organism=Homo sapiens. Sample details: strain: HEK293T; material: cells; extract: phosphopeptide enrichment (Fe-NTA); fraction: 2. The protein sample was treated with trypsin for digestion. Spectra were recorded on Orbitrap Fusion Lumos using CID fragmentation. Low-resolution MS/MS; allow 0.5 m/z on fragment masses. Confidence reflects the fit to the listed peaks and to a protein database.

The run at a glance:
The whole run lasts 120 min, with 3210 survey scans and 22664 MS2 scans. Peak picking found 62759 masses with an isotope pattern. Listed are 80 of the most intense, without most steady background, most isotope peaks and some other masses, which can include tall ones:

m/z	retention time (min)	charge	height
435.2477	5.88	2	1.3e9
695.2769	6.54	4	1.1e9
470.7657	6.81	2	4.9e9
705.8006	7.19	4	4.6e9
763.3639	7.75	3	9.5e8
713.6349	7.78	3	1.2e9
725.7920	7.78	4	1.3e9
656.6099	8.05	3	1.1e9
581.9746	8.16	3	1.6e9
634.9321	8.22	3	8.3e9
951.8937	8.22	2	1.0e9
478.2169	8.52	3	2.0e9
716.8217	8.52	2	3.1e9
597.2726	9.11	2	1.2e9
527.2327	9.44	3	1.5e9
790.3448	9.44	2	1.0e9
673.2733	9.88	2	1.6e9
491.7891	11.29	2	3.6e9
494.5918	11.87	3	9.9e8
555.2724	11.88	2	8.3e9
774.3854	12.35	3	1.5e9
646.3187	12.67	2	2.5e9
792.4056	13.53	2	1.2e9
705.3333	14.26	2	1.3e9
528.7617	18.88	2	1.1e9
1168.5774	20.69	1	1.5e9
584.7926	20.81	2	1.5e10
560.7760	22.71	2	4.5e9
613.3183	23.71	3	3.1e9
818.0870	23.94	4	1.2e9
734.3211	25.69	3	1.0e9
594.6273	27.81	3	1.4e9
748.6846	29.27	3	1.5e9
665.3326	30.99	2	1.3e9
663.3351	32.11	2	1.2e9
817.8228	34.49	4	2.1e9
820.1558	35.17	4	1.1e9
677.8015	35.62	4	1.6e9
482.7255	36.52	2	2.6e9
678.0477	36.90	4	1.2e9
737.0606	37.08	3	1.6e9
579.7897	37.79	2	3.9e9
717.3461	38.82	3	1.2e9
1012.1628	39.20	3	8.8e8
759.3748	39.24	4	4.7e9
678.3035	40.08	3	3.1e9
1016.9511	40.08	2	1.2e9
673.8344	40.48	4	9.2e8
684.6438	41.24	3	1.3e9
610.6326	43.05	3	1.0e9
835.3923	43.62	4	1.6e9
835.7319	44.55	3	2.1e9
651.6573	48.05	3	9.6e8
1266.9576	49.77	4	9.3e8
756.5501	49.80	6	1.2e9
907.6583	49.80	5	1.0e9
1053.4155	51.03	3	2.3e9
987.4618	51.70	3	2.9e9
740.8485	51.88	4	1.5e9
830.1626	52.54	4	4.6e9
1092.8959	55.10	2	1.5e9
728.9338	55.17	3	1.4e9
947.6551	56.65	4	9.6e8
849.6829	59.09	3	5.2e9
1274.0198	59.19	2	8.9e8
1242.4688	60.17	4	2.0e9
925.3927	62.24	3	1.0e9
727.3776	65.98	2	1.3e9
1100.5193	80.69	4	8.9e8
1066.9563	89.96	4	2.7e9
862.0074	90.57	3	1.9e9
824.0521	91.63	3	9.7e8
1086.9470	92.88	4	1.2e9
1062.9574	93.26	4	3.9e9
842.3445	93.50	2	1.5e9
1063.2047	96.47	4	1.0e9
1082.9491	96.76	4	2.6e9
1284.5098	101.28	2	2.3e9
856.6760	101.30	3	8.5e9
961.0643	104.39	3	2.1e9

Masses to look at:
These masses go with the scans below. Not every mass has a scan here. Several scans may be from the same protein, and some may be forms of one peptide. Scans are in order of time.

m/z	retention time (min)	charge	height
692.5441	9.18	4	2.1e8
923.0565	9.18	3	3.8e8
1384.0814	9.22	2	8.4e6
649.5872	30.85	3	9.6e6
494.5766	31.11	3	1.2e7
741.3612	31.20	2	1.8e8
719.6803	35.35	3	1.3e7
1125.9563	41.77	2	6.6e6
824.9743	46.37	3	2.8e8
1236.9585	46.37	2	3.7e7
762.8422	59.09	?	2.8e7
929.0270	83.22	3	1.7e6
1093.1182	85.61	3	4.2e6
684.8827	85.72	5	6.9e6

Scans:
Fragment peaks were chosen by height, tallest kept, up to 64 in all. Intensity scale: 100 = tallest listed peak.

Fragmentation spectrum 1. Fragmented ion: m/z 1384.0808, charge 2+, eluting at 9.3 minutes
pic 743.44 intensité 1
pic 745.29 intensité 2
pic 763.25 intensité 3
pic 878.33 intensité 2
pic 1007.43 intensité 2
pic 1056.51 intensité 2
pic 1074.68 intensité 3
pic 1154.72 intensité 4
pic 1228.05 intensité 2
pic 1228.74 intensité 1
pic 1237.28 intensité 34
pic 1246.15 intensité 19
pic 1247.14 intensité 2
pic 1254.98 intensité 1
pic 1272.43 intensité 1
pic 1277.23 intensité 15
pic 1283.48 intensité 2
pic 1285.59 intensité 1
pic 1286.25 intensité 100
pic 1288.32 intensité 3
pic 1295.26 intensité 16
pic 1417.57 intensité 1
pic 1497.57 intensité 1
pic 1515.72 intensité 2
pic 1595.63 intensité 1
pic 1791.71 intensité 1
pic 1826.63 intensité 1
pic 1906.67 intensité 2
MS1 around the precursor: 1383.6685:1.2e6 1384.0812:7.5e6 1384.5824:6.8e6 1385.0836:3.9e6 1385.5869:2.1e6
Likeliest peptide: [TMT6plex]-K[TMT6plex]RS[Phospho]EDES[Phospho]ET[Phospho]EDEEEK[TMT6plex], fairly high, 85%
Assignments: y4 = 763.25, y5 = 878.33, y6 = 1007.43, b5 = 1154.72, b5-H3PO4 = 1056.51, b10-H3PO4 = 1791.71, b11-H3PO4 = 1906.67

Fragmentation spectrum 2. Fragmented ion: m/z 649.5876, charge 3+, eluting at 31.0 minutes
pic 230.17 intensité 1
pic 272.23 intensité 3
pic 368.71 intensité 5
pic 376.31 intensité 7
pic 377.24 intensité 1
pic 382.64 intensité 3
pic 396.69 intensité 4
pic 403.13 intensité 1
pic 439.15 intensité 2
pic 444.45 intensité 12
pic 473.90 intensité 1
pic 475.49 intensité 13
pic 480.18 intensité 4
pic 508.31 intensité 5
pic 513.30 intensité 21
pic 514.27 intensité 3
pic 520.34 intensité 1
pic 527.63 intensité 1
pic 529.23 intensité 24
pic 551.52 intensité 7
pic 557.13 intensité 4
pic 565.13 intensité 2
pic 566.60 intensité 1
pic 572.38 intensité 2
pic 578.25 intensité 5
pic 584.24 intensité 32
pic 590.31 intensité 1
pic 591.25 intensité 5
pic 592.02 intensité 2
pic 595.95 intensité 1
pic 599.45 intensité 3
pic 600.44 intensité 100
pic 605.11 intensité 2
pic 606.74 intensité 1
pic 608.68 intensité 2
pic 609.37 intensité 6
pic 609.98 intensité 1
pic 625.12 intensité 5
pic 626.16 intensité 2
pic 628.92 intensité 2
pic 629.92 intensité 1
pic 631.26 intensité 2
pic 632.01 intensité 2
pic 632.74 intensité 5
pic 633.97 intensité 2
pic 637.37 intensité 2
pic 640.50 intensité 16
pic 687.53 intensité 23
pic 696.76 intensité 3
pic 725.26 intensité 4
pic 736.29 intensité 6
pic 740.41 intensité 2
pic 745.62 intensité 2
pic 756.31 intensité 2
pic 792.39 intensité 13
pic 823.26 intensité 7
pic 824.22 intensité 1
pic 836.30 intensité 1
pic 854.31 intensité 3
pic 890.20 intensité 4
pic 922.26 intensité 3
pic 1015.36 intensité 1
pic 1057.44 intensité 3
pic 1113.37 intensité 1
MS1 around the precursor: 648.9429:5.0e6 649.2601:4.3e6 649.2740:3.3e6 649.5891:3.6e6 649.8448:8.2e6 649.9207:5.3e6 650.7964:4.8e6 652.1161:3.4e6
Likeliest peptide: [TMT6plex]-S[Phospho]QDSYPGS[Phospho]PSLS[Phospho]PR, low, 45%; [TMT6plex]-SQDS[Phospho]YPGS[Phospho]PSLS[Phospho]PR, low, 40%; [TMT6plex]-S[Phospho]QDSYPGS[Phospho]PS[Phospho]LSPR, very low, 5%; [TMT6plex]-SQDS[Phospho]YPGS[Phospho]PS[Phospho]LSPR, very low, 5%
Assignments (top candidate): y2 = 272.23, y3 = 439.15, y6 = 736.29, y6^2 = 368.71, y9 = 1057.44, y9^2 = 529.23, b5 = 890.20, y9-H3PO4^2 = 480.18, y11-H3PO4^2 = 605.11, b5-H3PO4 = 792.39, b8-H3PO4 = 1113.37, b8-H3PO4^2 = 557.13

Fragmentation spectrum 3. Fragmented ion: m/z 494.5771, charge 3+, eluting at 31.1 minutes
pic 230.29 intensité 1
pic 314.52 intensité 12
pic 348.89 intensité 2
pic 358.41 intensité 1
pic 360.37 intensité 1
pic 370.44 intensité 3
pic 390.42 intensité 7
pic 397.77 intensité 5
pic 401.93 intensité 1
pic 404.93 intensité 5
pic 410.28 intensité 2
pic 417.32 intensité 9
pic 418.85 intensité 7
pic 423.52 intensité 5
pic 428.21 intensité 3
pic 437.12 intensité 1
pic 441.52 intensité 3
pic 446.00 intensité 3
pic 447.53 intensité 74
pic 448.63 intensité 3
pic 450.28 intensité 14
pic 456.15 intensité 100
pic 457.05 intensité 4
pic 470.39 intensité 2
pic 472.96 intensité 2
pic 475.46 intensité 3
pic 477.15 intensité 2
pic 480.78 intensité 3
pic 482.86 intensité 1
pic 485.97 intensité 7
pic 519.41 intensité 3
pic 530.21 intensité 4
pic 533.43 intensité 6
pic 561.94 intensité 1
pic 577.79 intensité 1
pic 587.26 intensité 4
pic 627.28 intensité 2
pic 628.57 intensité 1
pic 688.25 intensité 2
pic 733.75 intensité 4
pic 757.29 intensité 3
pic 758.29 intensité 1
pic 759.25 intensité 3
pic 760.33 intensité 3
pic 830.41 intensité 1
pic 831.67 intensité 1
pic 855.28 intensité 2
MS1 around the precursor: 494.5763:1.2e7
Likeliest peptide: [TMT6plex]-VEETS[Phospho]PLGNAR, fairly high, 90%
Assignments: y4 = 417.32, y5 = 530.21, y6 = 627.28, y6^2 = 314.52, y7^2 = 397.77, b3 = 587.26, b4 = 688.25, b7^2 = 533.43, b5-H3PO4 = 757.29, b5-H3PO4 M+1 = 758.29

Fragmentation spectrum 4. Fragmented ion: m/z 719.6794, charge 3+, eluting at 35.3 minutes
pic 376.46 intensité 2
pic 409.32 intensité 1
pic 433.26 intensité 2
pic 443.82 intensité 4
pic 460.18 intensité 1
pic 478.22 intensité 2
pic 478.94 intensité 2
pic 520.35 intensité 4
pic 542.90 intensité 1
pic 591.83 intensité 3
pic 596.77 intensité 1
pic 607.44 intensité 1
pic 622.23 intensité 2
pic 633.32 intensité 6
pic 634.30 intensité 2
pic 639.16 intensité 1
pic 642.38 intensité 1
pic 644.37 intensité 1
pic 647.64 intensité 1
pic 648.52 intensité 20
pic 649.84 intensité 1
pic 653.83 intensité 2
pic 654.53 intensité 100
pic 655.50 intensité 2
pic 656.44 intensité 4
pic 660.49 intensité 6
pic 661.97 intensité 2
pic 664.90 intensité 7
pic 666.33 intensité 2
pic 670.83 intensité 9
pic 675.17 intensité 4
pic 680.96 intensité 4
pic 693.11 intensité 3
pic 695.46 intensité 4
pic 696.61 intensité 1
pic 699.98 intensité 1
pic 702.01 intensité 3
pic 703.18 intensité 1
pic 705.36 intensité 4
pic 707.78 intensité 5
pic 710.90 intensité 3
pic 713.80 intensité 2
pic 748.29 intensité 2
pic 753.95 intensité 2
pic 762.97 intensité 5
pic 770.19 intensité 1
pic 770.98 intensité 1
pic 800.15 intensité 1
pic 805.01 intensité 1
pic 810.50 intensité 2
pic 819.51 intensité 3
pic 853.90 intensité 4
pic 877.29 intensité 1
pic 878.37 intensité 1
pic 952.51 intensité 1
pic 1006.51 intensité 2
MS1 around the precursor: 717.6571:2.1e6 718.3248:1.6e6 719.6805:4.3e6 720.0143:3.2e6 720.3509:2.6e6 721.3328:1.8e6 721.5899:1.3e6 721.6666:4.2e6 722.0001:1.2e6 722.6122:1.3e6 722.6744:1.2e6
Likeliest peptide: [TMT6plex]-TEK[TMT6plex]S[Phospho]S[Phospho]EEDLSGK[TMT6plex], high, 98%
Assignments: y2 = 433.26, y3 = 520.35, y4 = 633.32, y5 = 748.29, y9^2 = 670.83, b7^2 = 705.36, b8^2 = 762.97, b9^2 = 819.51, b4-H3PO4^2 = 443.82, b6-H3PO4^2 = 591.83, b7-H3PO4^2 = 656.44, y4 M+1 = 634.30

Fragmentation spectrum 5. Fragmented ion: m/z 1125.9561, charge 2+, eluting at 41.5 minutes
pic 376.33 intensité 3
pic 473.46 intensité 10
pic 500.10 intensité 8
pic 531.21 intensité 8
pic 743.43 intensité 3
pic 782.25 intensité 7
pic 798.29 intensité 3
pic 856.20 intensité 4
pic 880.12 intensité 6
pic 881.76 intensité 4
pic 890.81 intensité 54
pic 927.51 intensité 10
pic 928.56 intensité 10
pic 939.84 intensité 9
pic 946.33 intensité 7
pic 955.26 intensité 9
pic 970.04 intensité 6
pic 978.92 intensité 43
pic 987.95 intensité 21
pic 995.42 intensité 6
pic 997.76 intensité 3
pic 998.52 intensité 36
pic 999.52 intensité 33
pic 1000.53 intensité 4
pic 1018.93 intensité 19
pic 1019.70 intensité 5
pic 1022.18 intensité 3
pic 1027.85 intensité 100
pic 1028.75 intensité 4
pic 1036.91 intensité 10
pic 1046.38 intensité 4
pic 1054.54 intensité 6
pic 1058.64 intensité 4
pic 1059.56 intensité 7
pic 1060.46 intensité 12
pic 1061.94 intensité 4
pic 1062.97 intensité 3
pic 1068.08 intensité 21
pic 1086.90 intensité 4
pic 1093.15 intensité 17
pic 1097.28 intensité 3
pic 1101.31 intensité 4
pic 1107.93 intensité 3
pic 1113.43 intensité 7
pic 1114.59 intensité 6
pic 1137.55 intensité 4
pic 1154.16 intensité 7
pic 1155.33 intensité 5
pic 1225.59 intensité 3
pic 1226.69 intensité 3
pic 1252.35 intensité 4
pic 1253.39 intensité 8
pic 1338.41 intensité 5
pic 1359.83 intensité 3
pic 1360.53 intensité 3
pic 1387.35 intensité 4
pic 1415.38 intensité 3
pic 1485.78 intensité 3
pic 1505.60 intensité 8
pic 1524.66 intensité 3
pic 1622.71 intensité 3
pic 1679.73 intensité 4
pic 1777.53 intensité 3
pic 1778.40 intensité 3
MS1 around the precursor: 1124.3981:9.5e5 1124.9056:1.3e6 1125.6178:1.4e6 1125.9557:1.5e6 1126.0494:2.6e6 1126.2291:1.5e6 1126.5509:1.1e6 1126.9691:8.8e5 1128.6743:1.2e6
Likeliest peptide: no peptide assigned

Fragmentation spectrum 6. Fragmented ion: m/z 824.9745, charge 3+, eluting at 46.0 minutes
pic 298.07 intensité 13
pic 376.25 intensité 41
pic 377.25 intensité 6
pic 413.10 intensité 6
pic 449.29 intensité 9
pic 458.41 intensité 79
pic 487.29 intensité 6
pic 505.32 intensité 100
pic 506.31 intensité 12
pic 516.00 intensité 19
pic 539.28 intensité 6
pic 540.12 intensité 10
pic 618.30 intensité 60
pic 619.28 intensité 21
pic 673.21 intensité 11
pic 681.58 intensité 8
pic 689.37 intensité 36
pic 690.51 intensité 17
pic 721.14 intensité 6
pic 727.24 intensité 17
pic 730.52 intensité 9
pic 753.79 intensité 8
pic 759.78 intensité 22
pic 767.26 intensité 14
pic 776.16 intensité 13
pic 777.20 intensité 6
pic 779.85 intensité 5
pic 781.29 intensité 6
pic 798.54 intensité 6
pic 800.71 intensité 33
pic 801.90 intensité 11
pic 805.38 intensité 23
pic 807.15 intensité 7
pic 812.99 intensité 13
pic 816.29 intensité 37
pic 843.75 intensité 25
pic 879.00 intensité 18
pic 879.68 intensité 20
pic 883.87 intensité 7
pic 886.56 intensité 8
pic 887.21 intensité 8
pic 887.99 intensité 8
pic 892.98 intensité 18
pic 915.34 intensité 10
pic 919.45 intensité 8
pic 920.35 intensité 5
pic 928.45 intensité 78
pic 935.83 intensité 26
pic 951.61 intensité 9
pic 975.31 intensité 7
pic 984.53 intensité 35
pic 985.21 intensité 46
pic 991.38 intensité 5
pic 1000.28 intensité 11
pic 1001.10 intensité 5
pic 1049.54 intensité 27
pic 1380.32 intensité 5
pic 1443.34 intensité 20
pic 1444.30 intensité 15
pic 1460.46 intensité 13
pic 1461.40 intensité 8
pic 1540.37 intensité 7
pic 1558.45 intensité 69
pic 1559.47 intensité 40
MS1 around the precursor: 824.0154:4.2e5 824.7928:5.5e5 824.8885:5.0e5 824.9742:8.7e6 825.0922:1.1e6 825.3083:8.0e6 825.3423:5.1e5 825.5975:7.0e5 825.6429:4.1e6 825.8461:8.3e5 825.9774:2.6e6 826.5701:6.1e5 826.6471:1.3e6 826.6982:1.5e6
Likeliest peptide: [TMT6plex]-TAS[Phospho]S[Phospho]S[Phospho]DS[Phospho]EEDPEALEK[TMT6plex], low, 45%; [TMT6plex]-T[Phospho]AS[Phospho]S[Phospho]SDS[Phospho]EEDPEALEK[TMT6plex], very low, 20%; [TMT6plex]-T[Phospho]AS[Phospho]SS[Phospho]DS[Phospho]EEDPEALEK[TMT6plex], very low, 15%; [TMT6plex]-T[Phospho]ASS[Phospho]S[Phospho]DS[Phospho]EEDPEALEK[TMT6plex], very low, 15%
Assignments (top candidate): y1 = 376.25, y2 = 505.32, y3 = 618.30, y4 = 689.37, y6^2 = 458.41, y7^2 = 516.00, b9 = 1443.34, b10 = 1558.45, b12^2 = 892.98, b13^2 = 928.45, b14^2 = 985.21, b15^2 = 1049.54, y2-H2O = 487.29, b9-H3PO4^2 = 673.21, b10-H3PO4 = 1460.46, b10-H2O = 1540.37, b12-H3PO4^2 = 843.75, b12-H2O^2 = 883.87, b13-H3PO4^2 = 879.68, b13-H2O^2 = 919.45, b14-H3PO4^2 = 935.83, b6-H2O or b15-H3PO4^2 = 1000.28, y1 M+1 = 377.25, y2 M+1 = 506.31, y3 M+1 = 619.28, y4 M+1 = 690.51, b9 M+1 = 1444.30, b10-H3PO4 M+1 = 1461.40, b10 M+1 = 1559.47

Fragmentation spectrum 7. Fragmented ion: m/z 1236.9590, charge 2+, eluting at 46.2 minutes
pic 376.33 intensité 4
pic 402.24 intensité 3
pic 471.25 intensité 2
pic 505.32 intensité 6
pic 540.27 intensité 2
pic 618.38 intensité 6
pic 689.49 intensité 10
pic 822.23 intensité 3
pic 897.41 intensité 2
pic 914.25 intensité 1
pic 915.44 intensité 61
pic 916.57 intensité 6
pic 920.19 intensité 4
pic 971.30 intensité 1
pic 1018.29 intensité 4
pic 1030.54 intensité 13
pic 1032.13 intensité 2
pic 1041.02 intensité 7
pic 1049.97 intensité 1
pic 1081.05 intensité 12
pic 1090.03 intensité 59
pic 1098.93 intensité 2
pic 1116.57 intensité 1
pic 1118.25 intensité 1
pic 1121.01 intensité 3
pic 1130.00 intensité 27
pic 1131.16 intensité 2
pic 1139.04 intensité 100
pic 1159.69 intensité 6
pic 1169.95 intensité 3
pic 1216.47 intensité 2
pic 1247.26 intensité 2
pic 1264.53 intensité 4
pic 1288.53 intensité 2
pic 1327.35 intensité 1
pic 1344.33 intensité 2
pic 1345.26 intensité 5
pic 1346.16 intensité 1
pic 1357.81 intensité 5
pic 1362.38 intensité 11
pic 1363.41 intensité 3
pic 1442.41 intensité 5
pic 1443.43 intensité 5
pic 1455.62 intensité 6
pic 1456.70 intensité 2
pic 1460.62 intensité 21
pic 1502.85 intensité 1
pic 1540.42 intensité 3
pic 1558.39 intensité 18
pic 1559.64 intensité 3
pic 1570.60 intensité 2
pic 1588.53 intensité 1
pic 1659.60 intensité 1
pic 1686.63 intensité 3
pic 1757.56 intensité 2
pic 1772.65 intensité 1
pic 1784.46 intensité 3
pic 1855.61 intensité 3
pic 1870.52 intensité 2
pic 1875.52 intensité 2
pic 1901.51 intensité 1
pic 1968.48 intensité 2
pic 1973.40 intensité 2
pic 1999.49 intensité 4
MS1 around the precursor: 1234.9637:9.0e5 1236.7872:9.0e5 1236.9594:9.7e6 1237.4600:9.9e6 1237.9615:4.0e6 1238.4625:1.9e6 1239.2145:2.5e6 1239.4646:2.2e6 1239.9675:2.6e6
Likeliest peptide: [TMT6plex]-TAS[Phospho]S[Phospho]S[Phospho]DS[Phospho]EEDPEALEK[TMT6plex], medium, 80%; [TMT6plex]-T[Phospho]ASS[Phospho]S[Phospho]DS[Phospho]EEDPEALEK[TMT6plex], very low, 10%; [TMT6plex]-T[Phospho]AS[Phospho]S[Phospho]SDS[Phospho]EEDPEALEK[TMT6plex], very low, 5%
Assignments (top candidate): y1 = 376.33, y2 = 505.32, y3 = 618.38, y4 = 689.49, y6 = 915.44, y7 = 1030.54, y8 = 1159.69, y9 = 1288.53, y10 = 1455.62, b2 = 402.24, b6 = 1018.29, b10 = 1558.39, b12 = 1784.46, b13 = 1855.61, b14 = 1968.48, y10-H3PO4 = 1357.81, b3-H3PO4 = 471.25, b6-H3PO4 = 920.19, b8-H3PO4 = 1216.47, b9-H3PO4 = 1345.26, b10-H2O = 1540.42, b12-H3PO4 = 1686.63, b13-H3PO4 = 1757.56, b14-H3PO4 = 1870.52, y6 M+1 = 916.57, b9-H3PO4 M+1 = 1346.16, y10 M+1 = 1456.70

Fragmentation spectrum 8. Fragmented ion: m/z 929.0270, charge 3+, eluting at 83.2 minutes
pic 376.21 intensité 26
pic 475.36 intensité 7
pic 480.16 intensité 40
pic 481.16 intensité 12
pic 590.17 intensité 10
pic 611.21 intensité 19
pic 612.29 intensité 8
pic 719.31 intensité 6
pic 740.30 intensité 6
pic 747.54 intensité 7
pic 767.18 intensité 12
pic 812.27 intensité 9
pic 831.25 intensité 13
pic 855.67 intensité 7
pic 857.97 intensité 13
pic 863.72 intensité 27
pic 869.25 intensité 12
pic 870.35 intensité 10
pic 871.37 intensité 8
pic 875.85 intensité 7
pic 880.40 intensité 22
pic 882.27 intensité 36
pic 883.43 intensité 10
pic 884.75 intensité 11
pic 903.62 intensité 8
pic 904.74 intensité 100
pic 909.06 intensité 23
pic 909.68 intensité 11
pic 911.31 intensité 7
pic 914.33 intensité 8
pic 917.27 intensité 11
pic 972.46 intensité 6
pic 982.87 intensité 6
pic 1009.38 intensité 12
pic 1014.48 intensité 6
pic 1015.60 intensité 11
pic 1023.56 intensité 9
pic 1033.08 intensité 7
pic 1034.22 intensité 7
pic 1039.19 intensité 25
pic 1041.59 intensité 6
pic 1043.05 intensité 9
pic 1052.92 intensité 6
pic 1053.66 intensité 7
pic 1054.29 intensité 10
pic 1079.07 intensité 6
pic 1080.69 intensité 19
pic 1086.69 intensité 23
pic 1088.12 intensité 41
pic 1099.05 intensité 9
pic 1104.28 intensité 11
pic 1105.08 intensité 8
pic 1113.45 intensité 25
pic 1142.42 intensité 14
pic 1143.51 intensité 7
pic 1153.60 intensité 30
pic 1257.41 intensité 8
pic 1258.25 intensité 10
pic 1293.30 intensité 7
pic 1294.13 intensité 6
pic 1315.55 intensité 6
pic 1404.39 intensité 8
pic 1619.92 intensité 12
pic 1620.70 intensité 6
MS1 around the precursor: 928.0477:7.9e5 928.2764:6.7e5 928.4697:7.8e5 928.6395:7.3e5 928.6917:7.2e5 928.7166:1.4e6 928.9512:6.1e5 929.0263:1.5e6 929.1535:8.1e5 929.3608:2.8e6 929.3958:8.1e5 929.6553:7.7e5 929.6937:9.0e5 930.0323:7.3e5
Likeliest peptide: [TMT6plex]-DGDSYDPYDFSDT[Phospho]EEEMPQVH, low, 55%; [TMT6plex]-DGDSYDPYDFS[Phospho]DTEEEMPQVH, low, 45%
Assignments (top candidate): y4 = 480.16, y5 = 611.21, y6 = 740.30, y7 = 869.25, y9^2 = 590.17, b5 = 767.18, b6 = 882.27, b8 = 1142.42, b9 = 1257.41, b10 = 1404.39, b15^2 = 1023.56, b16^2 = 1088.12, b17^2 = 1153.60, b20^2 = 1315.55, b14-H3PO4^2 = 909.68, b15-H2O^2 = 1014.48, b16-H3PO4^2 = 1039.19, b17-H3PO4^2 = 1104.28, y4 M+1 = 481.16, y5 M+1 = 612.29, b6 M+1 = 883.43

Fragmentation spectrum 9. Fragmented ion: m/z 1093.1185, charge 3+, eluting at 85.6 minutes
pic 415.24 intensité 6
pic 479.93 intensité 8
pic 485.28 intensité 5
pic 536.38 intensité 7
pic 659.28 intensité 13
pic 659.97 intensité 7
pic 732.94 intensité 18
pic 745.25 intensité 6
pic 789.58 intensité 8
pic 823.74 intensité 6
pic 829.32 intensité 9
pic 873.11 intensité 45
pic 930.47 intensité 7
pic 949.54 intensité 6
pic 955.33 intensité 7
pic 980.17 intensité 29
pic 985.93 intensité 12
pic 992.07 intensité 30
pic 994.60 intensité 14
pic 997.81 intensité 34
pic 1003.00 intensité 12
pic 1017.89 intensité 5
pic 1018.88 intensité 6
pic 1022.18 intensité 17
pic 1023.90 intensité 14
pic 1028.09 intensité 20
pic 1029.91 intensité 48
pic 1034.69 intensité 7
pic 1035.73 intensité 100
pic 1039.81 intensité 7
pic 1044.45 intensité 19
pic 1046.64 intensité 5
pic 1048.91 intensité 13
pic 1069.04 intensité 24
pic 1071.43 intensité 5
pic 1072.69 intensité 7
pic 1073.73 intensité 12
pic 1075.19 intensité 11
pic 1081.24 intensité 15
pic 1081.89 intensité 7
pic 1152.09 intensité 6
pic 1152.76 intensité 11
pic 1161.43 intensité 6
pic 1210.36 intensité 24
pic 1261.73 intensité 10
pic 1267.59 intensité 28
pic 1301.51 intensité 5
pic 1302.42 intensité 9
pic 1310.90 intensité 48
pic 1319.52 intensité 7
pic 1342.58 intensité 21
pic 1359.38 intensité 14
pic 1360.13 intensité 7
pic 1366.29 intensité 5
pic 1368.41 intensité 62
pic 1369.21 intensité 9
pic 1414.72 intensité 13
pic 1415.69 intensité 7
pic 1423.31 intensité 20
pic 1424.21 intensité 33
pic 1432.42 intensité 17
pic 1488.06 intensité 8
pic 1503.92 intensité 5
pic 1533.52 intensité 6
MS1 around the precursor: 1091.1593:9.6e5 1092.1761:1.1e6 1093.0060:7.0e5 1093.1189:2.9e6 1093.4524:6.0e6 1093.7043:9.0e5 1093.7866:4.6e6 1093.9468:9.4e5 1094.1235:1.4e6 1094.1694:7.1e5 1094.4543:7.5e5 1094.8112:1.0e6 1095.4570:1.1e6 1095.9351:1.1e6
Likeliest peptide: [Acetyl]-MLQQDSNDDTEDVS[Phospho]LFDAEEETTNRPR, fairly high, 90%
Assignments: y11^2 = 659.28, y12^2 = 732.94, y13^2 = 789.58, y14^2 = 873.11, y16^2 = 980.17, y17^2 = 1044.45, y19^2 = 1152.76, y20^2 = 1210.36, y22^2 = 1310.90, y24^2 = 1432.42, y24^3 = 955.33, y25^3 = 997.81, y26^3 = 1035.73, b3 = 415.24, b6 = 745.25, b13 = 1533.52, b18^2 = 1073.73, y22-H3PO4^2 = 1261.73, y24-H2O^2 = 1423.31, b9-H2O = 1071.43, y23^2 or b23^2 = 1368.41

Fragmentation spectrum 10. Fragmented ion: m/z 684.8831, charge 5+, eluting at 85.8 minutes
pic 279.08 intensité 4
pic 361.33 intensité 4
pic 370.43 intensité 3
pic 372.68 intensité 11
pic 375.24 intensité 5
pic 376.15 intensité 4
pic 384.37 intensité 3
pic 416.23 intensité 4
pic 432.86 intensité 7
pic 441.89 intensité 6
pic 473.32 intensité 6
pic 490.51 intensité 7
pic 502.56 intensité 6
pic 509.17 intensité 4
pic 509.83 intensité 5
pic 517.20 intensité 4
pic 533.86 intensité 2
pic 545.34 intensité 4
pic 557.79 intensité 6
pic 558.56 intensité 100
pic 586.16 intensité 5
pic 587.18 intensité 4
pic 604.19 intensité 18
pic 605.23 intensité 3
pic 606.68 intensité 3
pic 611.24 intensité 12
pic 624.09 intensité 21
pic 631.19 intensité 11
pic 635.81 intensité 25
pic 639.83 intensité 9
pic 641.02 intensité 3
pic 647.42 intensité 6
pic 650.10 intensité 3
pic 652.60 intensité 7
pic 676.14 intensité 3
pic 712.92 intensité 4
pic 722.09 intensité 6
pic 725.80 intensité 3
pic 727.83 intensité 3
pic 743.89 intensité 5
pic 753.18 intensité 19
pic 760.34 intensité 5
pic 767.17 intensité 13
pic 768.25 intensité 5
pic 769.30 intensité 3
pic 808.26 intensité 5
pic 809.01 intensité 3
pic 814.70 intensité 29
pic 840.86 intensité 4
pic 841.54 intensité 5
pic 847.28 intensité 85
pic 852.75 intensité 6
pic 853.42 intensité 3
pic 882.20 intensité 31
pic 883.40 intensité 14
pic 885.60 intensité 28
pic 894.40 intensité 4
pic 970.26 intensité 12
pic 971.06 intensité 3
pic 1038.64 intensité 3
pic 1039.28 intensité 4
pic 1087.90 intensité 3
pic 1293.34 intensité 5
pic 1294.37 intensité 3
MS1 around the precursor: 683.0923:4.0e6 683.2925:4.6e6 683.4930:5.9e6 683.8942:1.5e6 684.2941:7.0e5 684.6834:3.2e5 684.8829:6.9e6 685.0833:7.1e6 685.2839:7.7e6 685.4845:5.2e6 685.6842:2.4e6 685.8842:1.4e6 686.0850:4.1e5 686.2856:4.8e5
Likeliest peptide: [TMT6plex]-DGDSYDPYDFS[Phospho]DTEEEMPQVHT[Phospho]PK[TMT6plex], low, 60%; [TMT6plex]-DGDSYDPYDFSDT[Phospho]EEEMPQVHT[Phospho]PK[TMT6plex], very low, 20%; [TMT6plex]-DGDSYDPY[Phospho]DFSDTEEEMPQVHT[Phospho]PK[TMT6plex], very low, 15%
Assignments (top candidate): y2 = 473.32, y7^2 = 558.56, y8^2 = 624.09, y10^2 = 753.18, y17^3 = 814.70, y18^3 = 847.28, b3 = 517.20, b4 = 604.19, b5 = 767.17, b6 = 882.20, b13^2 = 894.40, b16^2 = 1087.90, y7-H3PO4^2 = 509.17, y13-H2O^3 = 611.24, b4-H2O = 586.16, y19^3 or b13-H2O^2 = 885.60, b4 M+1 = 605.23

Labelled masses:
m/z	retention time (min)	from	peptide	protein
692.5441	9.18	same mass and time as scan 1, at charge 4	[TMT6plex]-K[TMT6plex]RS[Phospho]EDES[Phospho]ET[Phospho]EDEEEK[TMT6plex]	MCM3
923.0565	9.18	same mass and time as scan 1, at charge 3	[TMT6plex]-K[TMT6plex]RS[Phospho]EDES[Phospho]ET[Phospho]EDEEEK[TMT6plex]	MCM3
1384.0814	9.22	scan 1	[TMT6plex]-K[TMT6plex]RS[Phospho]EDES[Phospho]ET[Phospho]EDEEEK[TMT6plex]	MCM3
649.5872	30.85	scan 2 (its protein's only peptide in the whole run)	[TMT6plex]-S[Phospho]QDSYPGS[Phospho]PSLS[Phospho]PR (site uncertain)	RANBP10 (rests on one peptide)
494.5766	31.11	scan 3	[TMT6plex]-VEETS[Phospho]PLGNAR	NKTR
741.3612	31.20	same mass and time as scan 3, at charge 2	[TMT6plex]-VEETS[Phospho]PLGNAR	NKTR
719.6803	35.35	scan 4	[TMT6plex]-TEK[TMT6plex]S[Phospho]S[Phospho]EEDLSGK[TMT6plex]	NKTR
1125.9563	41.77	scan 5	unknown	-
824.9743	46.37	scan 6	[TMT6plex]-TAS[Phospho]S[Phospho]S[Phospho]DS[Phospho]EEDPEALEK[TMT6plex] (site uncertain)	KRI1
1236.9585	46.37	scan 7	[TMT6plex]-TAS[Phospho]S[Phospho]S[Phospho]DS[Phospho]EEDPEALEK[TMT6plex] (site uncertain)	KRI1
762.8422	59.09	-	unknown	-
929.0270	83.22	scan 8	[TMT6plex]-DGDSYDPYDFSDT[Phospho]EEEMPQVH (site uncertain)	MCM3
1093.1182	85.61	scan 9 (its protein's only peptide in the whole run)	[Acetyl]-MLQQDSNDDTEDVS[Phospho]LFDAEEETTNRPR	TVP23B (or a close relative) (rests on one peptide)
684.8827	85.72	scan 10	[TMT6plex]-DGDSYDPYDFS[Phospho]DTEEEMPQVHT[Phospho]PK[TMT6plex] (site uncertain)	MCM3

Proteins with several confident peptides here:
- Scans 1, 8 and 10: 3 peptides of DNA replication licensing factor MCM3 (MCM3, P25205). These scans cover residues 666-680 and 701-724 of its 808 residues.
- Scans 3 and 4: 2 peptides of NK-tumor recognition protein (NKTR, P30414). These scans cover residues 1058-1069 and 1142-1152 of its 1462 residues.